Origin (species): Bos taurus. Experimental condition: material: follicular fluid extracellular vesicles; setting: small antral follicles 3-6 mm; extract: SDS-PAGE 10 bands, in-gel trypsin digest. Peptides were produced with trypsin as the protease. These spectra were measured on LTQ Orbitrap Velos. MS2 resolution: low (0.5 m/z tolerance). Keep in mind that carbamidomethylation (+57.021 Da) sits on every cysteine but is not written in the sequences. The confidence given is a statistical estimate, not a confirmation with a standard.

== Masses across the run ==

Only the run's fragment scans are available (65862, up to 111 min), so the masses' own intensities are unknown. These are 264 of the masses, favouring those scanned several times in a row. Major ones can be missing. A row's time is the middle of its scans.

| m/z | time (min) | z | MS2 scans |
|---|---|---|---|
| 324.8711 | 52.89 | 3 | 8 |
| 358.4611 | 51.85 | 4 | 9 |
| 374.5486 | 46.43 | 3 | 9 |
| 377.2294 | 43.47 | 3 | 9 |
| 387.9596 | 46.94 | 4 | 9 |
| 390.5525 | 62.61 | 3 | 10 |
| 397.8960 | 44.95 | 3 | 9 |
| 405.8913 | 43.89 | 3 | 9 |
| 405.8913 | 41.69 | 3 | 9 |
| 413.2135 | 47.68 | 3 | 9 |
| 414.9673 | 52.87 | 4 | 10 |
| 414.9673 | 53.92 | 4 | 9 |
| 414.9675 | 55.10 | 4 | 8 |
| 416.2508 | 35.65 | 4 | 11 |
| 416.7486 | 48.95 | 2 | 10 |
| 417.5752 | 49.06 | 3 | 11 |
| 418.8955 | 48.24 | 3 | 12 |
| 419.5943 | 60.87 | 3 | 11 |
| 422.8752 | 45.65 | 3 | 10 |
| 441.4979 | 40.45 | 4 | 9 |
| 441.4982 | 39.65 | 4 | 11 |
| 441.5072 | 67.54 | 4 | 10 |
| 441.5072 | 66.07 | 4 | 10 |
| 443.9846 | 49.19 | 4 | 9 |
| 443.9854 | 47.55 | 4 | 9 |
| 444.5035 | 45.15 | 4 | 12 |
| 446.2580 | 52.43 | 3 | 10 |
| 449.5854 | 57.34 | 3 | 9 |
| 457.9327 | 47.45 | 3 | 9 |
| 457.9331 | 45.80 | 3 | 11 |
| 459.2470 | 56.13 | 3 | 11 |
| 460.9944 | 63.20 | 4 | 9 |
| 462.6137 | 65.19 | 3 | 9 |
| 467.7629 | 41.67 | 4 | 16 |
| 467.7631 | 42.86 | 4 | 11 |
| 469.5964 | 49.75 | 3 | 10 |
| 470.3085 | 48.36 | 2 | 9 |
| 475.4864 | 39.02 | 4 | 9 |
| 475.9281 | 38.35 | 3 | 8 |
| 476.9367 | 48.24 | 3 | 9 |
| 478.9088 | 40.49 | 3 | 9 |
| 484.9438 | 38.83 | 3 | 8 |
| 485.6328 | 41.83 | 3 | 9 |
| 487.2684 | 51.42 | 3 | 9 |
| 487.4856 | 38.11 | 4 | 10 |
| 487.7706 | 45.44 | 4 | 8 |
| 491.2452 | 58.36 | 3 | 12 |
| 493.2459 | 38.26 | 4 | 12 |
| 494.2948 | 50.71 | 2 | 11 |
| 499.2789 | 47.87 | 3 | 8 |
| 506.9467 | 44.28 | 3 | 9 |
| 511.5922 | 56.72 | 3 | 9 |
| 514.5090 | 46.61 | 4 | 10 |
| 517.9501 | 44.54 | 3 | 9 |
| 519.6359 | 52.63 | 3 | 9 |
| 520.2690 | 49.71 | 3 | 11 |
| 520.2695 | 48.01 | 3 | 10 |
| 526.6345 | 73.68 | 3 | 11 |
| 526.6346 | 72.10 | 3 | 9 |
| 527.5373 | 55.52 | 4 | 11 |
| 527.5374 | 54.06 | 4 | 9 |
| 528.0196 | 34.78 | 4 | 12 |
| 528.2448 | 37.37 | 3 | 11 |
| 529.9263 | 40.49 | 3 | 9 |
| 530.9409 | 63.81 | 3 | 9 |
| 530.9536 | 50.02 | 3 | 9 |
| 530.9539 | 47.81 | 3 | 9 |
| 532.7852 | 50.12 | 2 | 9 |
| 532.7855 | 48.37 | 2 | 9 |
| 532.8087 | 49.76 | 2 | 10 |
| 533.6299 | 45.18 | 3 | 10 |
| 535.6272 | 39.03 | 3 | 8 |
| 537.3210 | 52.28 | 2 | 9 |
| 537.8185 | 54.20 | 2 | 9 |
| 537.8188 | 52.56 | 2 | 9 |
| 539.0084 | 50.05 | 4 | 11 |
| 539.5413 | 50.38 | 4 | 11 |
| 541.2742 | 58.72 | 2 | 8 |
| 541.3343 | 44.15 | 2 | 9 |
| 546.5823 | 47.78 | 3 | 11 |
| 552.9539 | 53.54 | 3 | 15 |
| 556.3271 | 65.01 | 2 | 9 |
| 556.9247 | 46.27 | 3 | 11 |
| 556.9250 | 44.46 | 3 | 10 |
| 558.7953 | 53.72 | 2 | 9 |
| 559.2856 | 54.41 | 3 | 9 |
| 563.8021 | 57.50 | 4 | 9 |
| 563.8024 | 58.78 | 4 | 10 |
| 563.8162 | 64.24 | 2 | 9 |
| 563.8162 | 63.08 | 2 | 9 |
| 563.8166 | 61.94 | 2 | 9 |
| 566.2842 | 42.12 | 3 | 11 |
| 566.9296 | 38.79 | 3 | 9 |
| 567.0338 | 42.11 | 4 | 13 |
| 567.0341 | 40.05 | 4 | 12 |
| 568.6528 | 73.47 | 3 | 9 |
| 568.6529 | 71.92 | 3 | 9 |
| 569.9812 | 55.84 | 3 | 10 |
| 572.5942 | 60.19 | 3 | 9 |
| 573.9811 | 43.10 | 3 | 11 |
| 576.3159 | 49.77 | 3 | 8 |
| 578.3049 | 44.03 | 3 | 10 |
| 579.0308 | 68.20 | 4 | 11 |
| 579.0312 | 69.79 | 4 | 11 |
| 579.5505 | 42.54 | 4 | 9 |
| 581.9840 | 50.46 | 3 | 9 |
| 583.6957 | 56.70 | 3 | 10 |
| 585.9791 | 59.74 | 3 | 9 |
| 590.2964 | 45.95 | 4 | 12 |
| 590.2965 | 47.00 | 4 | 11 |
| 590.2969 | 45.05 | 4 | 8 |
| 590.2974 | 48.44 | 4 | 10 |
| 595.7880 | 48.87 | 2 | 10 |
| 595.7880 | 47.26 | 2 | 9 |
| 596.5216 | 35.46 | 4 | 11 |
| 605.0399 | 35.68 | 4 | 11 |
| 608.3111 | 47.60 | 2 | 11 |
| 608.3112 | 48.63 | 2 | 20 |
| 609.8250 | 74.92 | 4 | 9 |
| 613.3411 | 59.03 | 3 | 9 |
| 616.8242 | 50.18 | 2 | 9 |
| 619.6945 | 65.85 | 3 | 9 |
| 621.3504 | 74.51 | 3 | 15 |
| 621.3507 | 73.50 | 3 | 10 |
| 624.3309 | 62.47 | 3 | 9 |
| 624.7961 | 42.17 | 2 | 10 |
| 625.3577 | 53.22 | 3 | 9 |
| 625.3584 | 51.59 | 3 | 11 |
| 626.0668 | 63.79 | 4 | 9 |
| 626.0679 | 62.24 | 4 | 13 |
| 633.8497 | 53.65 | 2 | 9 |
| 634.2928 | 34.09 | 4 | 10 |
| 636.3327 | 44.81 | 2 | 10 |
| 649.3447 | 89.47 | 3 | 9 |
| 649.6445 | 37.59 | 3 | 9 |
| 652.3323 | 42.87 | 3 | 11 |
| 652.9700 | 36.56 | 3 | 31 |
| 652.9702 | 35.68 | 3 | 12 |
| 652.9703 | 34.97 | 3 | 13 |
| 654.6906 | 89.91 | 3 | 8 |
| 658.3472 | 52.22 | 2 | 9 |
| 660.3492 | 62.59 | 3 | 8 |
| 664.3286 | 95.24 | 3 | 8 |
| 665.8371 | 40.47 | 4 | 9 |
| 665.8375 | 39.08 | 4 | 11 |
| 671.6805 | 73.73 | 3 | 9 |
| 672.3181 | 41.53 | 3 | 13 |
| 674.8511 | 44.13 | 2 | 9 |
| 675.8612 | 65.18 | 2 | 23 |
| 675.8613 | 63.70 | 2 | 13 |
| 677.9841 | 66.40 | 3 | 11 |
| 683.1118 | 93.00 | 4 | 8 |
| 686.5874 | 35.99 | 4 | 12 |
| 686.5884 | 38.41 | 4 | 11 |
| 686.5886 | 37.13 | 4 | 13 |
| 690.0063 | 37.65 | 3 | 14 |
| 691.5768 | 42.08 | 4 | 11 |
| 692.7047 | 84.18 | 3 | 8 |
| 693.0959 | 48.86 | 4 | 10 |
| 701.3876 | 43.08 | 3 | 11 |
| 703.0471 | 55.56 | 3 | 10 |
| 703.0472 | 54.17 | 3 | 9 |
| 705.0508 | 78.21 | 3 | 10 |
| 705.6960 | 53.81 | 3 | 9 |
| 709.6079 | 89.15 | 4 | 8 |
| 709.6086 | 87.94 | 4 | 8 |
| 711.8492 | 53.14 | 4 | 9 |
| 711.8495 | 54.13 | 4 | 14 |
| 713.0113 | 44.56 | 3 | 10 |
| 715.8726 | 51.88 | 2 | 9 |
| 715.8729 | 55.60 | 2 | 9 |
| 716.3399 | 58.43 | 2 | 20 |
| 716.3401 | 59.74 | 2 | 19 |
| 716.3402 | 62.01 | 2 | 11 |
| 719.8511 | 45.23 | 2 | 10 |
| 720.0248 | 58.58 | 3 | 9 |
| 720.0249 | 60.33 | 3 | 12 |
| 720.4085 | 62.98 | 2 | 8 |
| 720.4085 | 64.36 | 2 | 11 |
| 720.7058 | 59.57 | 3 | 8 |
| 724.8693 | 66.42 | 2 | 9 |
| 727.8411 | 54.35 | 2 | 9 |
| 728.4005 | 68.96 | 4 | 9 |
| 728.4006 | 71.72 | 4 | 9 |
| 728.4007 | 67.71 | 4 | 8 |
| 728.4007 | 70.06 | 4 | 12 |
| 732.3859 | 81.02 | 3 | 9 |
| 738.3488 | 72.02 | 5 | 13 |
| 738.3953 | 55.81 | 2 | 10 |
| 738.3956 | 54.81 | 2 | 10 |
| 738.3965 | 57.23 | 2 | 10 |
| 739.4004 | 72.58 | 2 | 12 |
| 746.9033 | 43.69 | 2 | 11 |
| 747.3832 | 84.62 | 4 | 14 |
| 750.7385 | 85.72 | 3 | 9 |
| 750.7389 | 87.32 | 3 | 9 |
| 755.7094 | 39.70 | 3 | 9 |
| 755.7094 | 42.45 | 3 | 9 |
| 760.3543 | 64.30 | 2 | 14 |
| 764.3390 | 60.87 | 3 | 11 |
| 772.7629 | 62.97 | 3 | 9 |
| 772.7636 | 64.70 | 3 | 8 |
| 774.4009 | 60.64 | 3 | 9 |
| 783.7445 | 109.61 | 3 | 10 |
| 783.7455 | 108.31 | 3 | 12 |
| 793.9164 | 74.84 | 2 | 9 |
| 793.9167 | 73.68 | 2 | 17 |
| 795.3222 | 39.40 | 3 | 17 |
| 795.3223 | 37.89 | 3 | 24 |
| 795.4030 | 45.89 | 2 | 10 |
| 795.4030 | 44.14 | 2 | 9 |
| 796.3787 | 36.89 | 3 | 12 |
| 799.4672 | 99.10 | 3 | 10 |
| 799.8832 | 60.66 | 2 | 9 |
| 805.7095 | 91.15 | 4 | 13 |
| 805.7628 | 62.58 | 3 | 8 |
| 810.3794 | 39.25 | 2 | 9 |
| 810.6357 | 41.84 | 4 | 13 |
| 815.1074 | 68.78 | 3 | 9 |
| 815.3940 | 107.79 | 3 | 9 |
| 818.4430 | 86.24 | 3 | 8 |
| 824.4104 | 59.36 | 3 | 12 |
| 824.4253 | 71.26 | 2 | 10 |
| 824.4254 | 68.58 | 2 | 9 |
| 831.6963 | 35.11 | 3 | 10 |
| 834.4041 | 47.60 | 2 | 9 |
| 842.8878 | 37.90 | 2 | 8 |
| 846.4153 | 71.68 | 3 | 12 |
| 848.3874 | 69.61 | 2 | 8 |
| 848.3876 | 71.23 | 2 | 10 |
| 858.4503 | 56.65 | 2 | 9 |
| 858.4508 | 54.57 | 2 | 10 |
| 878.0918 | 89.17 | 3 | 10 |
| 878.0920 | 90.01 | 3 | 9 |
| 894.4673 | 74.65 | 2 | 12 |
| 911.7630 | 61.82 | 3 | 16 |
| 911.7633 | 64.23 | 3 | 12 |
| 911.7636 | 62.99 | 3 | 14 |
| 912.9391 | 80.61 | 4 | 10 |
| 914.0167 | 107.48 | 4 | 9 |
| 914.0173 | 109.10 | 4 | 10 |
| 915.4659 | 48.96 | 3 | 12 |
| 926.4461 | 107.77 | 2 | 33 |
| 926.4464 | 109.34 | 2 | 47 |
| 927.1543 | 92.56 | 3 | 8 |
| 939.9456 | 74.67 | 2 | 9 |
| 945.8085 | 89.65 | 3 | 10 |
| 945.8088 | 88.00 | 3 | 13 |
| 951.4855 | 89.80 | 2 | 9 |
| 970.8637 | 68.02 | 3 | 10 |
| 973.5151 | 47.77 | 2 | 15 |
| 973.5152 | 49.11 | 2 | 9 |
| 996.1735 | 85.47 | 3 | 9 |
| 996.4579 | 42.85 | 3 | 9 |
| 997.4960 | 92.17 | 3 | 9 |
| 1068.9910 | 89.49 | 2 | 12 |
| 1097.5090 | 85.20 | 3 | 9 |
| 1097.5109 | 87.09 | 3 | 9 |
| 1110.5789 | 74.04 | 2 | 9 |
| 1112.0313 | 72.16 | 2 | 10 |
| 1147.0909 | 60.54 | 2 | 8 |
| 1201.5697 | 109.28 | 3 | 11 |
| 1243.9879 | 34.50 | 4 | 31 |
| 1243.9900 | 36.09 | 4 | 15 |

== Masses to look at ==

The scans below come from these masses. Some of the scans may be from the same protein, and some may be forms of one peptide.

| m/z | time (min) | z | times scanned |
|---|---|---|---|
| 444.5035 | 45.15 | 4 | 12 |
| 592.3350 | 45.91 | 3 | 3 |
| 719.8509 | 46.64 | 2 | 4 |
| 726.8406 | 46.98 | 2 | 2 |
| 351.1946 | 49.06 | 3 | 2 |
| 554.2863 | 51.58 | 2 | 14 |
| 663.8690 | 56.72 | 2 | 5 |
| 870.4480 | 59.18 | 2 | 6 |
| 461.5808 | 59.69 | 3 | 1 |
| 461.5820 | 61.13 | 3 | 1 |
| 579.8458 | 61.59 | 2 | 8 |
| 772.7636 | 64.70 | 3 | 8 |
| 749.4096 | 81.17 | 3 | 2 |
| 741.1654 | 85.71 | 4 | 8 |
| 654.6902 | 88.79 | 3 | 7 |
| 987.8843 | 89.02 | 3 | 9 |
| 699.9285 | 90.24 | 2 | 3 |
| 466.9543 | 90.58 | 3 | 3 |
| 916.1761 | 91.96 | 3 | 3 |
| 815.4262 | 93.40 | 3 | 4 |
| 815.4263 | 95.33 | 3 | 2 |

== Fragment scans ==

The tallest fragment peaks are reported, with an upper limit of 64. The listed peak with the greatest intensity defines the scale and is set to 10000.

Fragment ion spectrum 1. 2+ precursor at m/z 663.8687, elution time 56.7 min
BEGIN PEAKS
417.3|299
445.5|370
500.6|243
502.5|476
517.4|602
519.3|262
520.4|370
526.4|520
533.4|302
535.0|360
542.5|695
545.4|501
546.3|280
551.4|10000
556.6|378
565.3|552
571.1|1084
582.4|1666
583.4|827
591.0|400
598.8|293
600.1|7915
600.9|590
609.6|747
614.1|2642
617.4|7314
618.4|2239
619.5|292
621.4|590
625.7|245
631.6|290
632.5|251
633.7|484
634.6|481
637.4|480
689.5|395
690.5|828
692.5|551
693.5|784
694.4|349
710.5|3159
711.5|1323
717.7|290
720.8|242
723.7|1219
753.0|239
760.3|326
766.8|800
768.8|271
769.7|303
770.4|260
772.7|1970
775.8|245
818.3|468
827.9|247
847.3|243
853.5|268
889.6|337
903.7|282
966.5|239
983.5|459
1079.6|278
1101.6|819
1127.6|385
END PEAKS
Match: VVFRDPYRFK - firm, 99%
Source protein: Large ribosomal subunit protein uL2 (RPL8, Q3T0S6)
Identified fragments: {"617.4": "b5", "710.5": "y5", "618.4": "b5 13C", "711.5": "y5 13C"}

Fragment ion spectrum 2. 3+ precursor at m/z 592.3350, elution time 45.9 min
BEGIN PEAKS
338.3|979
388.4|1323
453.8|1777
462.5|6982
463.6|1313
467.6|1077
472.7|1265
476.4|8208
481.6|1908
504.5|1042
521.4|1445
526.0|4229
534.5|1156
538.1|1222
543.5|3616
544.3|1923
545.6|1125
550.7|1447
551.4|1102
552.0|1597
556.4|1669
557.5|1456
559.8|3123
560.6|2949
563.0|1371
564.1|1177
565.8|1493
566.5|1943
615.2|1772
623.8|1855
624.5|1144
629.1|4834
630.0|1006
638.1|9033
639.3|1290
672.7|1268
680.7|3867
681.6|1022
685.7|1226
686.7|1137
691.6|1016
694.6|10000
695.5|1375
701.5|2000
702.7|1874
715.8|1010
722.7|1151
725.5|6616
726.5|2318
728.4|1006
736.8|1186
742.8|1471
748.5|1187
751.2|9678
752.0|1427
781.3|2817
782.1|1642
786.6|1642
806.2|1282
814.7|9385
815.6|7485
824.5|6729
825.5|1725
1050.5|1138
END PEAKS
Match: ITRSENLHVSHILQK - firm, 99%
Source protein: Glia-derived nexin (SERPINE2, A0AAA9S3N0)
Identified fragments: {"694.6": "b12^2", "751.2": "b13^2", "814.7": "b7 or b14^2", "638.1": "b11^2", "476.4": "b8^2", "824.5": "y7", "725.5": "y6", "629.1": "b11-18^2", "526.0": "b9^2", "781.3": "y13^2", "726.5": "y6 13C", "701.5": "b6", "481.6": "y8^2", "825.5": "y7 13C", "388.4": "y3", "538.1": "y9^2", "1050.5": "b9"}

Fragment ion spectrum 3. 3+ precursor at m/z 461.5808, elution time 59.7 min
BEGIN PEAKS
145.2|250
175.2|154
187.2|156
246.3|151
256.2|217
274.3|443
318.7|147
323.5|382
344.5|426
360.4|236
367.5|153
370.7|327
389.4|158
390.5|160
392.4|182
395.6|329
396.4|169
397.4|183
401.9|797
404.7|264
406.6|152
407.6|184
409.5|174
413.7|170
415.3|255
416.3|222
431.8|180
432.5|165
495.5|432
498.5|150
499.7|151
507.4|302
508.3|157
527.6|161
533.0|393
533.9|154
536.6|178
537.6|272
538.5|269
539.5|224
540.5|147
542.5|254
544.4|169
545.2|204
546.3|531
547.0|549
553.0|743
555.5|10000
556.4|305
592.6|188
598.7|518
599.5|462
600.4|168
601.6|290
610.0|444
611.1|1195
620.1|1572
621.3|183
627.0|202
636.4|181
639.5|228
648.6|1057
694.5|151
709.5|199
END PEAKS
Match: SGEPQTFTLKFK - firm, 99%
Source protein: Integrin beta-1 (ITGB1, P53712)
Identified fragments: {"555.5": "y9^2", "620.1": "y10^2", "611.1": "y10-18^2", "648.6": "y11^2", "274.3": "b3", "145.2": "b2"}

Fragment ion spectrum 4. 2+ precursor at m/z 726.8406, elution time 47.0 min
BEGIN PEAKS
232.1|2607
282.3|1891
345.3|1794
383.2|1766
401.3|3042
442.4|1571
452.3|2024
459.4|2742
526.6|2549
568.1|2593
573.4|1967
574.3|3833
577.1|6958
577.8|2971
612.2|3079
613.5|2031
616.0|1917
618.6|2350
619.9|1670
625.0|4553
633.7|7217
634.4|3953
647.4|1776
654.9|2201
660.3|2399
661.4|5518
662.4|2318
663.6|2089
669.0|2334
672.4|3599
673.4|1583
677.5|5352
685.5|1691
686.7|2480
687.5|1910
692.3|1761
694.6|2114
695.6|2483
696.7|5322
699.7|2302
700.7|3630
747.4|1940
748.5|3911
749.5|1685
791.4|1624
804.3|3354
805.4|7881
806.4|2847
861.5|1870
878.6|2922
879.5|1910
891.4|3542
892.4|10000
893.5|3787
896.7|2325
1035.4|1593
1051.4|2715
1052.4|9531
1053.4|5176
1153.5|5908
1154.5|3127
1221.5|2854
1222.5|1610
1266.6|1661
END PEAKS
Match: VSITCSGSSN[+0.9840]NIGR - fair, 80%; or VSITCSGSSNN[+0.9840]IGR - speculative, 20%
Same sequence; the site is what is uncertain.
Source protein: Ig-like domain-containing protein (G5E5V1)
Identified fragments for the leading candidate: {"892.4": "y9", "1052.4": "y10", "805.4": "y8", "633.7": "y12^2", "1153.5": "y11", "661.4": "y6", "677.5": "y13^2", "1053.4": "y10 13C", "748.5": "y7", "574.3": "y5", "893.5": "y9 13C", "1154.5": "y11 13C", "401.3": "b4", "1221.5": "b12", "806.4": "y8 13C", "459.4": "y4", "232.1": "y2", "662.4": "y6 13C", "345.3": "y3", "383.2": "b4-18", "749.5": "y7 13C", "1266.6": "y12", "1222.5": "b12 13C", "1035.4": "y10-17", "442.4": "y4-17"}

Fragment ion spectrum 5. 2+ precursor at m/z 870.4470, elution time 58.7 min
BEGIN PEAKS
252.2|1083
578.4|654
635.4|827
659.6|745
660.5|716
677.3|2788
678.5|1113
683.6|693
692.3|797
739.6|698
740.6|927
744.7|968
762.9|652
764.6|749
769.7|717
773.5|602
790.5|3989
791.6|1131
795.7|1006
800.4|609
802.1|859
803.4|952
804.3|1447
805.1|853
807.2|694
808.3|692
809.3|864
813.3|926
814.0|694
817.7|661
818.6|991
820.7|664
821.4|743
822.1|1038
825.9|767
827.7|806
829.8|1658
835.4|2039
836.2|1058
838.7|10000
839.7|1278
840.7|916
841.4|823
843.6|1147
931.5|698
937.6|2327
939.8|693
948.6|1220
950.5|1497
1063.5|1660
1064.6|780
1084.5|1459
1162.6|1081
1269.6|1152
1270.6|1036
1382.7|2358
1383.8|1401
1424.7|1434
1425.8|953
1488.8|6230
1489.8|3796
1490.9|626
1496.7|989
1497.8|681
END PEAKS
Match: HNPTGAVLFM[+15.9949]GQINKP - firm, 99%
Source protein: Glia-derived nexin (SERPINE2, A0AAA9S3N0)
Identified fragments: {"1488.8": "y14", "790.5": "b8", "1489.8": "y14 13C", "677.3": "b7", "1382.7": "b13", "937.6": "b9", "1063.5": "y9", "950.5": "y8", "1084.5": "b10", "1383.8": "b13 13C", "1269.6": "b12", "791.6": "b8 13C", "252.2": "b2", "1162.6": "y10", "1270.6": "b12 13C", "1496.7": "b14", "803.4": "y7", "802.1": "y15^2", "635.4": "b12^2", "1064.6": "y9 13C", "1497.8": "b14 13C", "578.4": "b6", "773.5": "b8-17"}

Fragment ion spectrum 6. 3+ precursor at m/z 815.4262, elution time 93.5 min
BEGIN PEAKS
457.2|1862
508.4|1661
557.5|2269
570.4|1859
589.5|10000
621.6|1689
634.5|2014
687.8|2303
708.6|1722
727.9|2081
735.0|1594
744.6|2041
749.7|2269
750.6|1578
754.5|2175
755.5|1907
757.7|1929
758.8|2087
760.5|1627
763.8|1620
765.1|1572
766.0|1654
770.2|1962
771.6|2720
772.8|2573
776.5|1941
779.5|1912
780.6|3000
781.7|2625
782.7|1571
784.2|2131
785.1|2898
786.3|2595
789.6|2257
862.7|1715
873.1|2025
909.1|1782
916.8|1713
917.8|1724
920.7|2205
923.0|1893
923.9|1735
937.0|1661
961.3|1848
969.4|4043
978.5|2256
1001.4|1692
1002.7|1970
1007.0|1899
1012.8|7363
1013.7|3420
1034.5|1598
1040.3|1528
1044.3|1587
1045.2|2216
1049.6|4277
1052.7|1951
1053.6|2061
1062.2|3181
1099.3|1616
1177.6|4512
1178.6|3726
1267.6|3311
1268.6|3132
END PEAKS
Match: TFVAADGKSYQVPM[+15.9949]LAQLSVFR - good, 90%
Source protein: Glia-derived nexin (SERPINE2, A0AAA9S3N0)
Identified fragments: {"589.5": "y10^2", "1012.8": "b19^2", "1177.6": "y10", "969.4": "b18^2", "1178.6": "y10 13C", "1267.6": "b12", "1062.2": "b20^2", "1268.6": "b12 13C", "920.7": "y16^2", "634.5": "b12^2", "621.6": "y5", "508.4": "y4"}

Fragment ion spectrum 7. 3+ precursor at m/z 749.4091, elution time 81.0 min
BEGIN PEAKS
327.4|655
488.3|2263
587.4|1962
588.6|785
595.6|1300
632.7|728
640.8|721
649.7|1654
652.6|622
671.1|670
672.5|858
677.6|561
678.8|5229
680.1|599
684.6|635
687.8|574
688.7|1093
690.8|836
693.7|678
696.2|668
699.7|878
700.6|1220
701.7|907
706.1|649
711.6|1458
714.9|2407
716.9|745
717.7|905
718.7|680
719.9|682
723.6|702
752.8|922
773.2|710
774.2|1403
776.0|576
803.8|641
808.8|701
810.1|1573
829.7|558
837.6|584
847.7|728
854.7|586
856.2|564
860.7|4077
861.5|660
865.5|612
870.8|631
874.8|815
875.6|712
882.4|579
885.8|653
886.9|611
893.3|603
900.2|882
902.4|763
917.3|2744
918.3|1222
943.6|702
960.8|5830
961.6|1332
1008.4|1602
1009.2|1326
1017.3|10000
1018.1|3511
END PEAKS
Match: NVLSLTDKGEVFNELVGKQR - firm, 99%
Source protein: Integrin beta-1 (ITGB1, P53712)
Identified fragments: {"1017.3": "y18^2", "960.8": "y17^2", "678.8": "y18^3", "860.7": "y15^2", "917.3": "y16^2", "488.3": "y4", "587.4": "y5", "1008.4": "y18-18^2", "810.1": "y14^2", "711.6": "y19^3", "774.2": "b14^2", "595.6": "y10^2", "700.6": "y6", "688.7": "y12^2", "752.8": "y13^2", "588.6": "y5 13C", "943.6": "y8", "327.4": "b3", "652.6": "b12^2", "829.7": "y7"}

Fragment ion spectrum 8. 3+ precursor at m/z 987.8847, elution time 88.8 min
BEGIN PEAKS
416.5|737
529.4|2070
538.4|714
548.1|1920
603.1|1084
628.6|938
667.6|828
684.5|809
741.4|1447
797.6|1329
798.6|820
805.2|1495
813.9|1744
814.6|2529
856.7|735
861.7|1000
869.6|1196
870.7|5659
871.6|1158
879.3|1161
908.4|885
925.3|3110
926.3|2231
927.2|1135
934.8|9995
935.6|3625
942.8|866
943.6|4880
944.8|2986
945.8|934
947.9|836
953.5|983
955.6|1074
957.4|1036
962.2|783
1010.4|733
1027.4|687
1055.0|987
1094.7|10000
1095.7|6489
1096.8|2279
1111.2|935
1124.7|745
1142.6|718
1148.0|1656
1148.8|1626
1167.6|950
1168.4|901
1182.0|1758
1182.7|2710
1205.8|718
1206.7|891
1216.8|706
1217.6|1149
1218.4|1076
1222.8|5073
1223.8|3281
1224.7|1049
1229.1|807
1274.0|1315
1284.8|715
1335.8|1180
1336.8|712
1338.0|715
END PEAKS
Match: SKGTAEKLQPEDITQIQPQQLVLQLR - good, 90%
Source protein: Integrin beta-1 (ITGB1, P53712)
Identified fragments: {"1094.7": "y9", "934.8": "b17^2", "1095.7": "y9 13C", "870.7": "b16^2", "1222.8": "y10", "943.6": "b9", "1223.8": "y10 13C", "944.8": "b9 13C", "529.4": "y4", "548.1": "y9^2", "813.9": "b15^2", "1274.0": "b23^2", "869.6": "y7", "1335.8": "y11", "861.7": "b16-18^2", "1167.6": "b21^2", "1111.2": "b20^2", "416.5": "y3", "1010.4": "y17^2", "1205.8": "y10-17", "1284.8": "b12", "1338.0": "b24^2", "1336.8": "y11 13C"}

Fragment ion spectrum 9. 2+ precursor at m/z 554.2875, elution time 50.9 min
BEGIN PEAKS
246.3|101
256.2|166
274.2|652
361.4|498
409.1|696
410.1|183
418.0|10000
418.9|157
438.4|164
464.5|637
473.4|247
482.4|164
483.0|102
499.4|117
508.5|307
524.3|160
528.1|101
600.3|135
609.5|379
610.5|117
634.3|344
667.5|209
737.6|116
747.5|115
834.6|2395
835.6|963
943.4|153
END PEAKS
Match: SGEPQTFTLK - firm, 99%
Source protein: Integrin beta-1 (ITGB1, P53712)
Identified fragments: {"418.0": "y7^2", "834.6": "y7", "835.6": "y7 13C", "274.2": "b3", "361.4": "y3", "609.5": "y5", "508.5": "y4", "473.4": "y8-18^2", "256.2": "b3-18", "600.3": "b6", "610.5": "y5 13C", "246.3": "a3"}

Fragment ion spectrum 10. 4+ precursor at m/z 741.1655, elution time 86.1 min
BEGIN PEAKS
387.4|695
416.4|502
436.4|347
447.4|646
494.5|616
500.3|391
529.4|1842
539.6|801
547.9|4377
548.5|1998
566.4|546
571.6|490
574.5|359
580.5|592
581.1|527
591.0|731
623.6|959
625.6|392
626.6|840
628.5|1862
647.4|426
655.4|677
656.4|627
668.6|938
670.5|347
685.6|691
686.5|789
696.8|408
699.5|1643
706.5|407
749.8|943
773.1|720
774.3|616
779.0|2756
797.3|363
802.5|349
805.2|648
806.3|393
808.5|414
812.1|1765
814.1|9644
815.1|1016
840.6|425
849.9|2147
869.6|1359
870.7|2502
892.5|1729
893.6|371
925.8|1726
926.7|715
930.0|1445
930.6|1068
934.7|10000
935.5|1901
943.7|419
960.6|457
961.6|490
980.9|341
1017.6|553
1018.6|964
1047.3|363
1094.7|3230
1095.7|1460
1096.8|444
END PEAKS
Same neutral mass as scan 8, at another charge, but 3 min earlier. Shared peaks include scan 8's b15^2, b16^2, b17^2, y3, y4, y7, y9 and y9^2.
Match: SKGTAEKLQPEDITQIQPQQLVLQLR - firm, 99%
Source protein: Integrin beta-1 (ITGB1, P53712)
Identified fragments: {"934.7": "b17^2", "814.1": "b15^2", "547.9": "y9^2", "1094.7": "y9", "779.0": "b21^3", "870.7": "b16^2", "849.9": "b23^3", "628.5": "y5", "529.4": "y4", "812.1": "b22^3", "892.5": "b24^3", "699.5": "b13^2", "1095.7": "y9 13C", "930.0": "b25^3", "869.6": "y7", "623.6": "b17^3", "749.8": "b14^2", "668.6": "y11^2", "416.4": "y3", "961.6": "y16^2"}

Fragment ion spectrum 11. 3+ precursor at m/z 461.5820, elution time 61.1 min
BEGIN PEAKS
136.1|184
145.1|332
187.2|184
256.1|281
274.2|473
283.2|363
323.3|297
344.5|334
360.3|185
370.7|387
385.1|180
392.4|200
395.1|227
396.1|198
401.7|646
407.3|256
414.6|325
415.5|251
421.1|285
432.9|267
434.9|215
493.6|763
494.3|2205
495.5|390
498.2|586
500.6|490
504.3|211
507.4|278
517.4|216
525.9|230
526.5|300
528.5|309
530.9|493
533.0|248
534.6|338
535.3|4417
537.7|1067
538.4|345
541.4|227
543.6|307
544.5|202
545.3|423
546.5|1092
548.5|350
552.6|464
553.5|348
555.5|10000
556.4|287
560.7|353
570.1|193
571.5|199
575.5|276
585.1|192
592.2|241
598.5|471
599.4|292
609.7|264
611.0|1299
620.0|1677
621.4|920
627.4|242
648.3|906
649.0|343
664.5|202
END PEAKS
The same precursor as scan 3. The peaks in common include that scan's b2, b3, y9^2, y10^2 and y11^2.
Match: SGEPQTFTLKFK - firm, 99%
Source protein: Integrin beta-1 (ITGB1, P53712)
Identified fragments: {"555.5": "y9^2", "535.3": "y4", "620.0": "y10^2", "611.0": "y10-18^2", "546.5": "y9-18^2", "648.3": "y11^2", "274.2": "b3", "145.1": "b2"}

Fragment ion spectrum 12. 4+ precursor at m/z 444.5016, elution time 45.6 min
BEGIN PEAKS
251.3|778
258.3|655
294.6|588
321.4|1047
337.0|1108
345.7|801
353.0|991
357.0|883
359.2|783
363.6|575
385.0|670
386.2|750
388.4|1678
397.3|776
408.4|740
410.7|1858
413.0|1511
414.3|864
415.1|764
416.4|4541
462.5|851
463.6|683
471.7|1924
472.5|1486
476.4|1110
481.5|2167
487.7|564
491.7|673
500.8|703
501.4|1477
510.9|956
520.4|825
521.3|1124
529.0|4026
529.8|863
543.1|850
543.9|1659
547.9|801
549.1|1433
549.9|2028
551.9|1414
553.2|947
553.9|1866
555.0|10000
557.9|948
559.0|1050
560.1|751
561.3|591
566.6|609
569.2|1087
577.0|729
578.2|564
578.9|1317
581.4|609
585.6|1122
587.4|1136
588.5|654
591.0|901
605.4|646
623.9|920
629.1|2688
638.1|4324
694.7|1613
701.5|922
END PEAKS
The same neutral mass as scan 2, at another charge and at about the same time. Shared peaks include that scan's b6, b8^2, b11^2, y3 and y8^2.
Match: ITRSENLHVSHILQK - firm, 99%
Source protein: Glia-derived nexin (SERPINE2, A0AAA9S3N0)
Identified fragments: {"555.0": "y14^3", "638.1": "b11^2", "529.0": "y9-18^2", "481.5": "y8^2", "388.4": "y3", "413.0": "y7^2", "501.4": "y4", "587.4": "b5", "476.4": "b8^2", "701.5": "b6"}

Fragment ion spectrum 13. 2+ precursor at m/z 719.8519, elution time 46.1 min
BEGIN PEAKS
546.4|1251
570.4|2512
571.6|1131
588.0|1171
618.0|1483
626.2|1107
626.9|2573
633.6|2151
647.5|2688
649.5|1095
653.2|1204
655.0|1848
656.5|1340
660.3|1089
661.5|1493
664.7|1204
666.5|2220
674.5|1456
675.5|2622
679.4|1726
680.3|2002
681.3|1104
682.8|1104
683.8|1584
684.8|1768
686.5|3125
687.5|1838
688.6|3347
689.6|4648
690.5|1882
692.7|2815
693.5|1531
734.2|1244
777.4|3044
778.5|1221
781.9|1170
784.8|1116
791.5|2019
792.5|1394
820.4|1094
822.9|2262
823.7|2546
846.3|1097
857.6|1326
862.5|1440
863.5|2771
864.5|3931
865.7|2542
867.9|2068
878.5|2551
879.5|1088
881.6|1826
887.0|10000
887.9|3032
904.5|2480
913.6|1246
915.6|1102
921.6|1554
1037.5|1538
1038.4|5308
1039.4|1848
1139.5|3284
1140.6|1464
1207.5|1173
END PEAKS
Match: ISITCSGSSSNIGR - good, 90%
Source protein: a variant or close relative of Ig-like domain-containing protein (G5E5V1)
Identified fragments: {"864.5": "y9", "777.4": "y8", "865.7": "y9 13C", "633.6": "y6", "546.4": "y5", "778.5": "y8 13C", "1207.5": "b12"}

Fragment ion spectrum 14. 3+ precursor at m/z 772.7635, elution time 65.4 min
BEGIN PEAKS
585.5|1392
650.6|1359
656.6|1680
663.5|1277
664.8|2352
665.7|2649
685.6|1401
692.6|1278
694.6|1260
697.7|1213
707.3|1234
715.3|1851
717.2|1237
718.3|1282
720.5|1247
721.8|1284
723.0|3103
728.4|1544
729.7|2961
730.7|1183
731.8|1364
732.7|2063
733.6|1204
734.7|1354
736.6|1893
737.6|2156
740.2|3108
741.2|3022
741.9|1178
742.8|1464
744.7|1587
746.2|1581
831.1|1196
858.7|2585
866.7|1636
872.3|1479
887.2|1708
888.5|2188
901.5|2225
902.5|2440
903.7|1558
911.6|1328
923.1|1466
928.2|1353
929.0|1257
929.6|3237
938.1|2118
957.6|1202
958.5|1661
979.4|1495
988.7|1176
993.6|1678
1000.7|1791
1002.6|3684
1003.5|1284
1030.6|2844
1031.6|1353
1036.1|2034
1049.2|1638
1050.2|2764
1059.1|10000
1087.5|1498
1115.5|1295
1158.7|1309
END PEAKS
Match: AKIEVSEDGTKASAATTAILIAR - firm, 99%
Source protein: Glia-derived nexin (SERPINE2, A0AAA9S3N0)
Identified fragments: {"1059.1": "y21^2", "1002.6": "y20^2", "929.6": "y9", "723.0": "y15^2", "1030.6": "b10", "858.7": "y8", "938.1": "y19^2", "1036.1": "b21^2", "1000.7": "y10", "656.6": "y6", "866.7": "b18^2", "923.1": "b19^2", "585.5": "y5", "1031.6": "b10 13C", "1158.7": "b11", "694.6": "y14^2 or b14^2", "831.1": "b17^2"}

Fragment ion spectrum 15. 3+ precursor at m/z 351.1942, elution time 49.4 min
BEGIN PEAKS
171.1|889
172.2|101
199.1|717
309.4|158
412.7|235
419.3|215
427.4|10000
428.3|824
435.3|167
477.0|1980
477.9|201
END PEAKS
Match: VVFRDPYR - good, 90%
Source protein: Large ribosomal subunit protein uL2 (RPL8, Q3T0S6)
Identified fragments: {"427.4": "y6^2", "477.0": "y7^2", "171.1": "a2", "199.1": "b2", "435.3": "y3"}

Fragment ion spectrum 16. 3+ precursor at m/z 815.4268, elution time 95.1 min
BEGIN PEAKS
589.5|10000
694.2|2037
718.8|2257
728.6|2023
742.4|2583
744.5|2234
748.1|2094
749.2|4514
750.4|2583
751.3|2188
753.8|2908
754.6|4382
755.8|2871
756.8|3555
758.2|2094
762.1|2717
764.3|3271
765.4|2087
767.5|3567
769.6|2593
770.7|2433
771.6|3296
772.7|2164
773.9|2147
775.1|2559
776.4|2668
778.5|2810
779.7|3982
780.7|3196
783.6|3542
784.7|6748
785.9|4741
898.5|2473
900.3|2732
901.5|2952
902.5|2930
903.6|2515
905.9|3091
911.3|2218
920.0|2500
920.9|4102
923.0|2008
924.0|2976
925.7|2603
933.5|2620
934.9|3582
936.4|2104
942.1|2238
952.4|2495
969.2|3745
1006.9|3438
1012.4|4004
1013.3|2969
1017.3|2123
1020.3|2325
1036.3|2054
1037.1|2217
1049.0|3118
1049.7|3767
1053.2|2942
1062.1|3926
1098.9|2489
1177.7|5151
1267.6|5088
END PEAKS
The same precursor as scan 6, but 2 min later. Shared peaks include scan 6's b12, b18^2, b19^2, b20^2, y10 and y16^2.
Match: TFVAADGKSYQVPM[+15.9949]LAQLSVFR - firm, 99%
Source protein: Glia-derived nexin (SERPINE2, A0AAA9S3N0)
Identified fragments: {"784.7": "y13^2", "1177.7": "y10", "1267.6": "b12", "749.2": "y6", "920.9": "y16^2", "1012.4": "b19^2", "1062.1": "b20^2", "969.2": "b18^2", "756.8": "b14^2", "1049.0": "y19^2", "933.5": "y8", "750.4": "y6 13C", "1098.9": "y20^2"}

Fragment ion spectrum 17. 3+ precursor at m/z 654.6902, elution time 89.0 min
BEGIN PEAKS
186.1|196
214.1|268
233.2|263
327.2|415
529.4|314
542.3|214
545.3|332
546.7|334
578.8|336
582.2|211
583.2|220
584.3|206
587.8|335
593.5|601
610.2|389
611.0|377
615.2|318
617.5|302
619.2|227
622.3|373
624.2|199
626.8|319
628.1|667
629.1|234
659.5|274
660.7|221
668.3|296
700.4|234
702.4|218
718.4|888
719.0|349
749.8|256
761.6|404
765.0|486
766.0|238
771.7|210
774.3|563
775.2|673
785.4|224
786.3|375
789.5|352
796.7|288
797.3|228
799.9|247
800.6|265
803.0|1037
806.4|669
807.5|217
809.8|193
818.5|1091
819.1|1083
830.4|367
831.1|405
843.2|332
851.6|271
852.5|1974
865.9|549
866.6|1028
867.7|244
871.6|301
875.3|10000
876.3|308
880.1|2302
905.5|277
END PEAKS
Relative to scan 7, the neutral mass is about 284.16 Da lighter. Recurring here: that scan's b3. Moved by the same mass, divided by the ion's charge: scan 7's y7 to 545.3 (y5 here), y15^2 to 718.4 (y13^2 here), y17^2 to 818.5 (y15^2 here), y18^2 to 875.3 (y16^2 here).
Match: NVLSLTDKGEVFNELVGK - firm, 99%
Source protein: Integrin beta-1 (ITGB1, P53712)
Identified fragments: {"875.3": "y16^2", "880.1": "b16^2", "818.5": "y15^2", "718.4": "y13^2", "806.4": "y7", "327.2": "b3", "545.3": "y5", "871.6": "b8", "905.5": "y8", "214.1": "b2", "807.5": "y7 13C"}

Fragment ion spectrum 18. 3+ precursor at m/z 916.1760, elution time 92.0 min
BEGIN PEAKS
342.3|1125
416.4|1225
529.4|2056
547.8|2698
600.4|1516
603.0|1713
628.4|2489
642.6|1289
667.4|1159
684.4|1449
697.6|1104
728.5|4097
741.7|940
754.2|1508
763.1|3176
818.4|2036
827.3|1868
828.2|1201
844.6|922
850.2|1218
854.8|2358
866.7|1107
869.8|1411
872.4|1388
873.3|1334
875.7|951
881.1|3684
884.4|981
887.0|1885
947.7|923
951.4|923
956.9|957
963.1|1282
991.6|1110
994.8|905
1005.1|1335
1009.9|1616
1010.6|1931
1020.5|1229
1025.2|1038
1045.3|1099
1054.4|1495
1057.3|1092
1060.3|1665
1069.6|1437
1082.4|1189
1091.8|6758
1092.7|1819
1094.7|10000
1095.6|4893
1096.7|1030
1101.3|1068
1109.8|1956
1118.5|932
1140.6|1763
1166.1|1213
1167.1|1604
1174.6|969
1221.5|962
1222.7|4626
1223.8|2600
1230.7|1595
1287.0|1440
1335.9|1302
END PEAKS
Compared with scan 8, the neutral mass is about 215.13 Da lighter. Shared peaks include that scan's y3, y4, y9, y10 and y11. Shifted by that mass, divided by the ion's charge: that scan's b9 to 728.5 (b7 here), b12 to 1069.6 (b10 here), b16^2 to 763.1 (b14^2 here), b17^2 to 827.3 (b15^2 here), b21^2 to 1060.3 (b19^2 here).
Match: GTAEKLQPEDITQIQPQQLVLQLR - firm, 99%
Source protein: Integrin beta-1 (ITGB1, P53712)
Identified fragments: {"1094.7": "y9", "1095.6": "y9 13C", "1222.7": "y10", "728.5": "b7", "763.1": "b14^2", "1223.8": "y10 13C", "628.4": "y5", "529.4": "y4", "1109.8": "b20^2", "827.3": "b15^2", "1060.3": "b19^2", "600.4": "b6", "1287.0": "b23^2", "1069.6": "b10", "1335.9": "y11", "642.6": "b12^2", "416.4": "y3", "1166.1": "b21^2", "697.6": "b13-18^2", "875.7": "b16^2"}

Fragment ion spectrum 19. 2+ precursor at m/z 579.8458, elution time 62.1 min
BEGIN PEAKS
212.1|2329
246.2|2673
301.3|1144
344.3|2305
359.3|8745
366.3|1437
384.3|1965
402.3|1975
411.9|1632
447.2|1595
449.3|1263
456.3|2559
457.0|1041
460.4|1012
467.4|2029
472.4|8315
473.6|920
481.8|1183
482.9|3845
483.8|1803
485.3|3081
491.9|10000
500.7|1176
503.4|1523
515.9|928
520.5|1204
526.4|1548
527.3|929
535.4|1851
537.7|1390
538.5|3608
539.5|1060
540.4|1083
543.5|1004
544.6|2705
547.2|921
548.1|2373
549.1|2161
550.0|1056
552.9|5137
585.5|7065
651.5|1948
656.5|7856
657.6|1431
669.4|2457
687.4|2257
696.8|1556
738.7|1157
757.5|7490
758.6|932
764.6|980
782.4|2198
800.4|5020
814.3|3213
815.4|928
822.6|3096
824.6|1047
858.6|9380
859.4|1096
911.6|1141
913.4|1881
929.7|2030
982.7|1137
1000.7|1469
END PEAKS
Relative to scan 14, the neutral mass is about 1157.59 Da lighter. Recurring here: scan 14's y5, y6, y8, y9 and y10.
Match: ASAATTAILIAR - firm, 99%
Source protein: Glia-derived nexin (SERPINE2, A0AAA9S3N0)
Identified fragments: {"858.6": "y8", "359.3": "y3", "472.4": "y4", "656.5": "y6", "757.5": "y7", "585.5": "y5", "800.4": "b9", "485.3": "b6-18", "246.2": "y2", "669.4": "b8-18", "212.1": "b3-18", "687.4": "b8", "782.4": "b9-18", "929.7": "y9", "402.3": "b5", "384.3": "b5-18", "503.4": "b6", "1000.7": "y10", "657.6": "y6 13C", "301.3": "b4", "911.6": "y9-18", "859.4": "y8 13C", "758.6": "y7 13C"}

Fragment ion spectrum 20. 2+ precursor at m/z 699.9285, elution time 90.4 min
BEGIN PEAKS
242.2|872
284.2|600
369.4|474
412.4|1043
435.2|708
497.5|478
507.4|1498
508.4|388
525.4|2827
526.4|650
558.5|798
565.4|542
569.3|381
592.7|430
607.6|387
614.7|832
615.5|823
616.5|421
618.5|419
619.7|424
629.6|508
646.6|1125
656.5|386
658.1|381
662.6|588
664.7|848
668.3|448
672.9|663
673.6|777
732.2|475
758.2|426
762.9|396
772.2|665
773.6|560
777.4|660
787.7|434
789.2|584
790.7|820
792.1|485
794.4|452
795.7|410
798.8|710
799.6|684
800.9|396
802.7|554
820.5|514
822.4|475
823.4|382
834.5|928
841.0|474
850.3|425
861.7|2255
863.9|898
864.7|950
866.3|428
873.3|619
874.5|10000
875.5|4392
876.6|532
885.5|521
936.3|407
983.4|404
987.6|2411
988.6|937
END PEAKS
Match: VALKIPLNDIFR - firm, 99%
Source protein: Lysosome-associated membrane glycoprotein 2 (LAMP2, F6RXB9)
Identified fragments: {"874.5": "y7", "875.5": "y7 13C", "525.4": "b5", "987.6": "y8", "507.4": "b5-18", "412.4": "b4", "988.6": "y8 13C", "435.2": "y3", "777.4": "y6", "526.4": "b5 13C", "284.2": "b3", "497.5": "a5"}

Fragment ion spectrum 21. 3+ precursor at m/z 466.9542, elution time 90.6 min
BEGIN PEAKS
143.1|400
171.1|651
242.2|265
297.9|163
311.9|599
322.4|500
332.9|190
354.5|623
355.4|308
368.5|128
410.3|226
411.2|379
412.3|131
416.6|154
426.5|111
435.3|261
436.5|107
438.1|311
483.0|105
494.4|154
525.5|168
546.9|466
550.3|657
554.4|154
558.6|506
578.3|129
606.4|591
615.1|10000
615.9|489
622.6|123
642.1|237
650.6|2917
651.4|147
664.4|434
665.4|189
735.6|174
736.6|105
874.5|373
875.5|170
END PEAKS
Match: VALKIPLNDIFR - firm, 99%
Source protein: Lysosome-associated membrane glycoprotein 2 (LAMP2, F6RXB9)
Identified fragments: {"615.1": "y10^2", "650.6": "y11^2", "550.3": "y4", "171.1": "b2", "311.9": "b6^2", "558.6": "y9^2", "322.4": "y2", "664.4": "y5", "143.1": "a2", "874.5": "y7", "435.3": "y3", "410.3": "y10^3", "665.4": "y5 13C", "735.6": "b7", "875.5": "y7 13C", "736.6": "b7 13C"}

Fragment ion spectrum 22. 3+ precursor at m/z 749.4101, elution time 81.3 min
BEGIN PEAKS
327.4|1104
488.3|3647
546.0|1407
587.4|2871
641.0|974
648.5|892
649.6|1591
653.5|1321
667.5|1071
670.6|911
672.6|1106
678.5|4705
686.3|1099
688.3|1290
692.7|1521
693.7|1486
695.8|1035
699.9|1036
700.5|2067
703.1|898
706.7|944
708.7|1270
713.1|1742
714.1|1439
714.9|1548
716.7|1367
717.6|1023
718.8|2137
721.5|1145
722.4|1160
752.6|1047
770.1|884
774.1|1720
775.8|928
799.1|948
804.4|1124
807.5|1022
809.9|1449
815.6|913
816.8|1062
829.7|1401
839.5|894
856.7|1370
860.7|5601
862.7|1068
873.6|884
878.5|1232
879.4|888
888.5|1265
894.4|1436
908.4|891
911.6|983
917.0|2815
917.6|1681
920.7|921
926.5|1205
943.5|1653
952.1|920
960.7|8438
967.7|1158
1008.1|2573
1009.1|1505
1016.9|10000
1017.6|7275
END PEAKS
The same precursor as scan 7 and at about the same time. Shared peaks include scan 7's y12^2, y13^2, y14^2, y15^2, y16^2, y17^2, y18^2 and y18^3.
Match: NVLSLTDKGEVFNELVGKQR - firm, 99%
Source protein: Integrin beta-1 (ITGB1, P53712)
Identified fragments: {"1016.9": "y18^2", "960.7": "y17^2", "860.7": "y15^2", "678.5": "y18^3", "488.3": "y4", "587.4": "y5", "917.0": "y16^2", "700.5": "y6 or b13-18^2", "774.1": "b14^2", "943.5": "y8", "809.9": "y14^2", "546.0": "y9^2", "688.3": "y12^2", "926.5": "y8-17", "752.6": "y13^2"}

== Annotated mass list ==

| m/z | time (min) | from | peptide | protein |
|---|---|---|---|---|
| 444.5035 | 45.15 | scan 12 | ITRSENLHVSHILQK | SERPINE2 |
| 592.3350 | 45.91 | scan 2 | ITRSENLHVSHILQK | SERPINE2 |
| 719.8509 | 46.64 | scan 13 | ISITCSGSSSNIGR | a variant or close relative of Ig-like domain-containing protein (G5E5V1) |
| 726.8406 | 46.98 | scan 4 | VSITCSGSSN[+0.9840]NIGR (site uncertain) | Ig-like domain-containing protein (G5E5V1) |
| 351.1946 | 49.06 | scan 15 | VVFRDPYR | RPL8 |
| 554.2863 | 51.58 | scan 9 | SGEPQTFTLK | ITGB1 |
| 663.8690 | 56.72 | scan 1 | VVFRDPYRFK | RPL8 |
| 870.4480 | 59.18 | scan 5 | HNPTGAVLFM[+15.9949]GQINKP | SERPINE2 |
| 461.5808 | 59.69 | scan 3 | SGEPQTFTLKFK | ITGB1 |
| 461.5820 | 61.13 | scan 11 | SGEPQTFTLKFK | ITGB1 |
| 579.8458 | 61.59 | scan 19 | ASAATTAILIAR | SERPINE2 |
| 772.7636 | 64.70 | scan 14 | AKIEVSEDGTKASAATTAILIAR | SERPINE2 |
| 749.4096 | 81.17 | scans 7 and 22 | NVLSLTDKGEVFNELVGKQR | ITGB1 |
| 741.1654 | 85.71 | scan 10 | SKGTAEKLQPEDITQIQPQQLVLQLR | ITGB1 |
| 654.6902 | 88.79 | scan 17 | NVLSLTDKGEVFNELVGK | ITGB1 |
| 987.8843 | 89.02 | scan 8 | SKGTAEKLQPEDITQIQPQQLVLQLR | ITGB1 |
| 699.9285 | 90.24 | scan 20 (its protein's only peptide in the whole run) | VALKIPLNDIFR | LAMP2 (rests on one peptide) |
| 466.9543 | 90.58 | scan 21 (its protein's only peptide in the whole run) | VALKIPLNDIFR | LAMP2 (rests on one peptide) |
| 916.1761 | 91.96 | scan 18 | GTAEKLQPEDITQIQPQQLVLQLR | ITGB1 |
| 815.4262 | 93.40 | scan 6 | TFVAADGKSYQVPM[+15.9949]LAQLSVFR | SERPINE2 |
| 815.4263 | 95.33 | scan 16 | TFVAADGKSYQVPM[+15.9949]LAQLSVFR | SERPINE2 |

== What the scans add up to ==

- Scans 1 and 15: 2 peptides of Large ribosomal subunit protein uL2 (RPL8, Q3T0S6). These scans cover residues 61-70 of its 257 residues.
- Scans 2, 5, 6, 12, 14, 16 and 19: 5 peptides of Glia-derived nexin (SERPINE2, A0AAA9S3N0). These scans cover residues 230-251, 351-388 and 406-421 of its 421 residues.
- Scans 3, 7, 8, 9, 10, 11, 17, 18 and 22: 6 peptides of Integrin beta-1 (ITGB1, P53712). These scans cover residues 99-136 and 221-240 of its 798 residues.
- Scans 4 and 13: 2 peptides of Ig-like domain-containing protein (G5E5V1) or of its close relatives.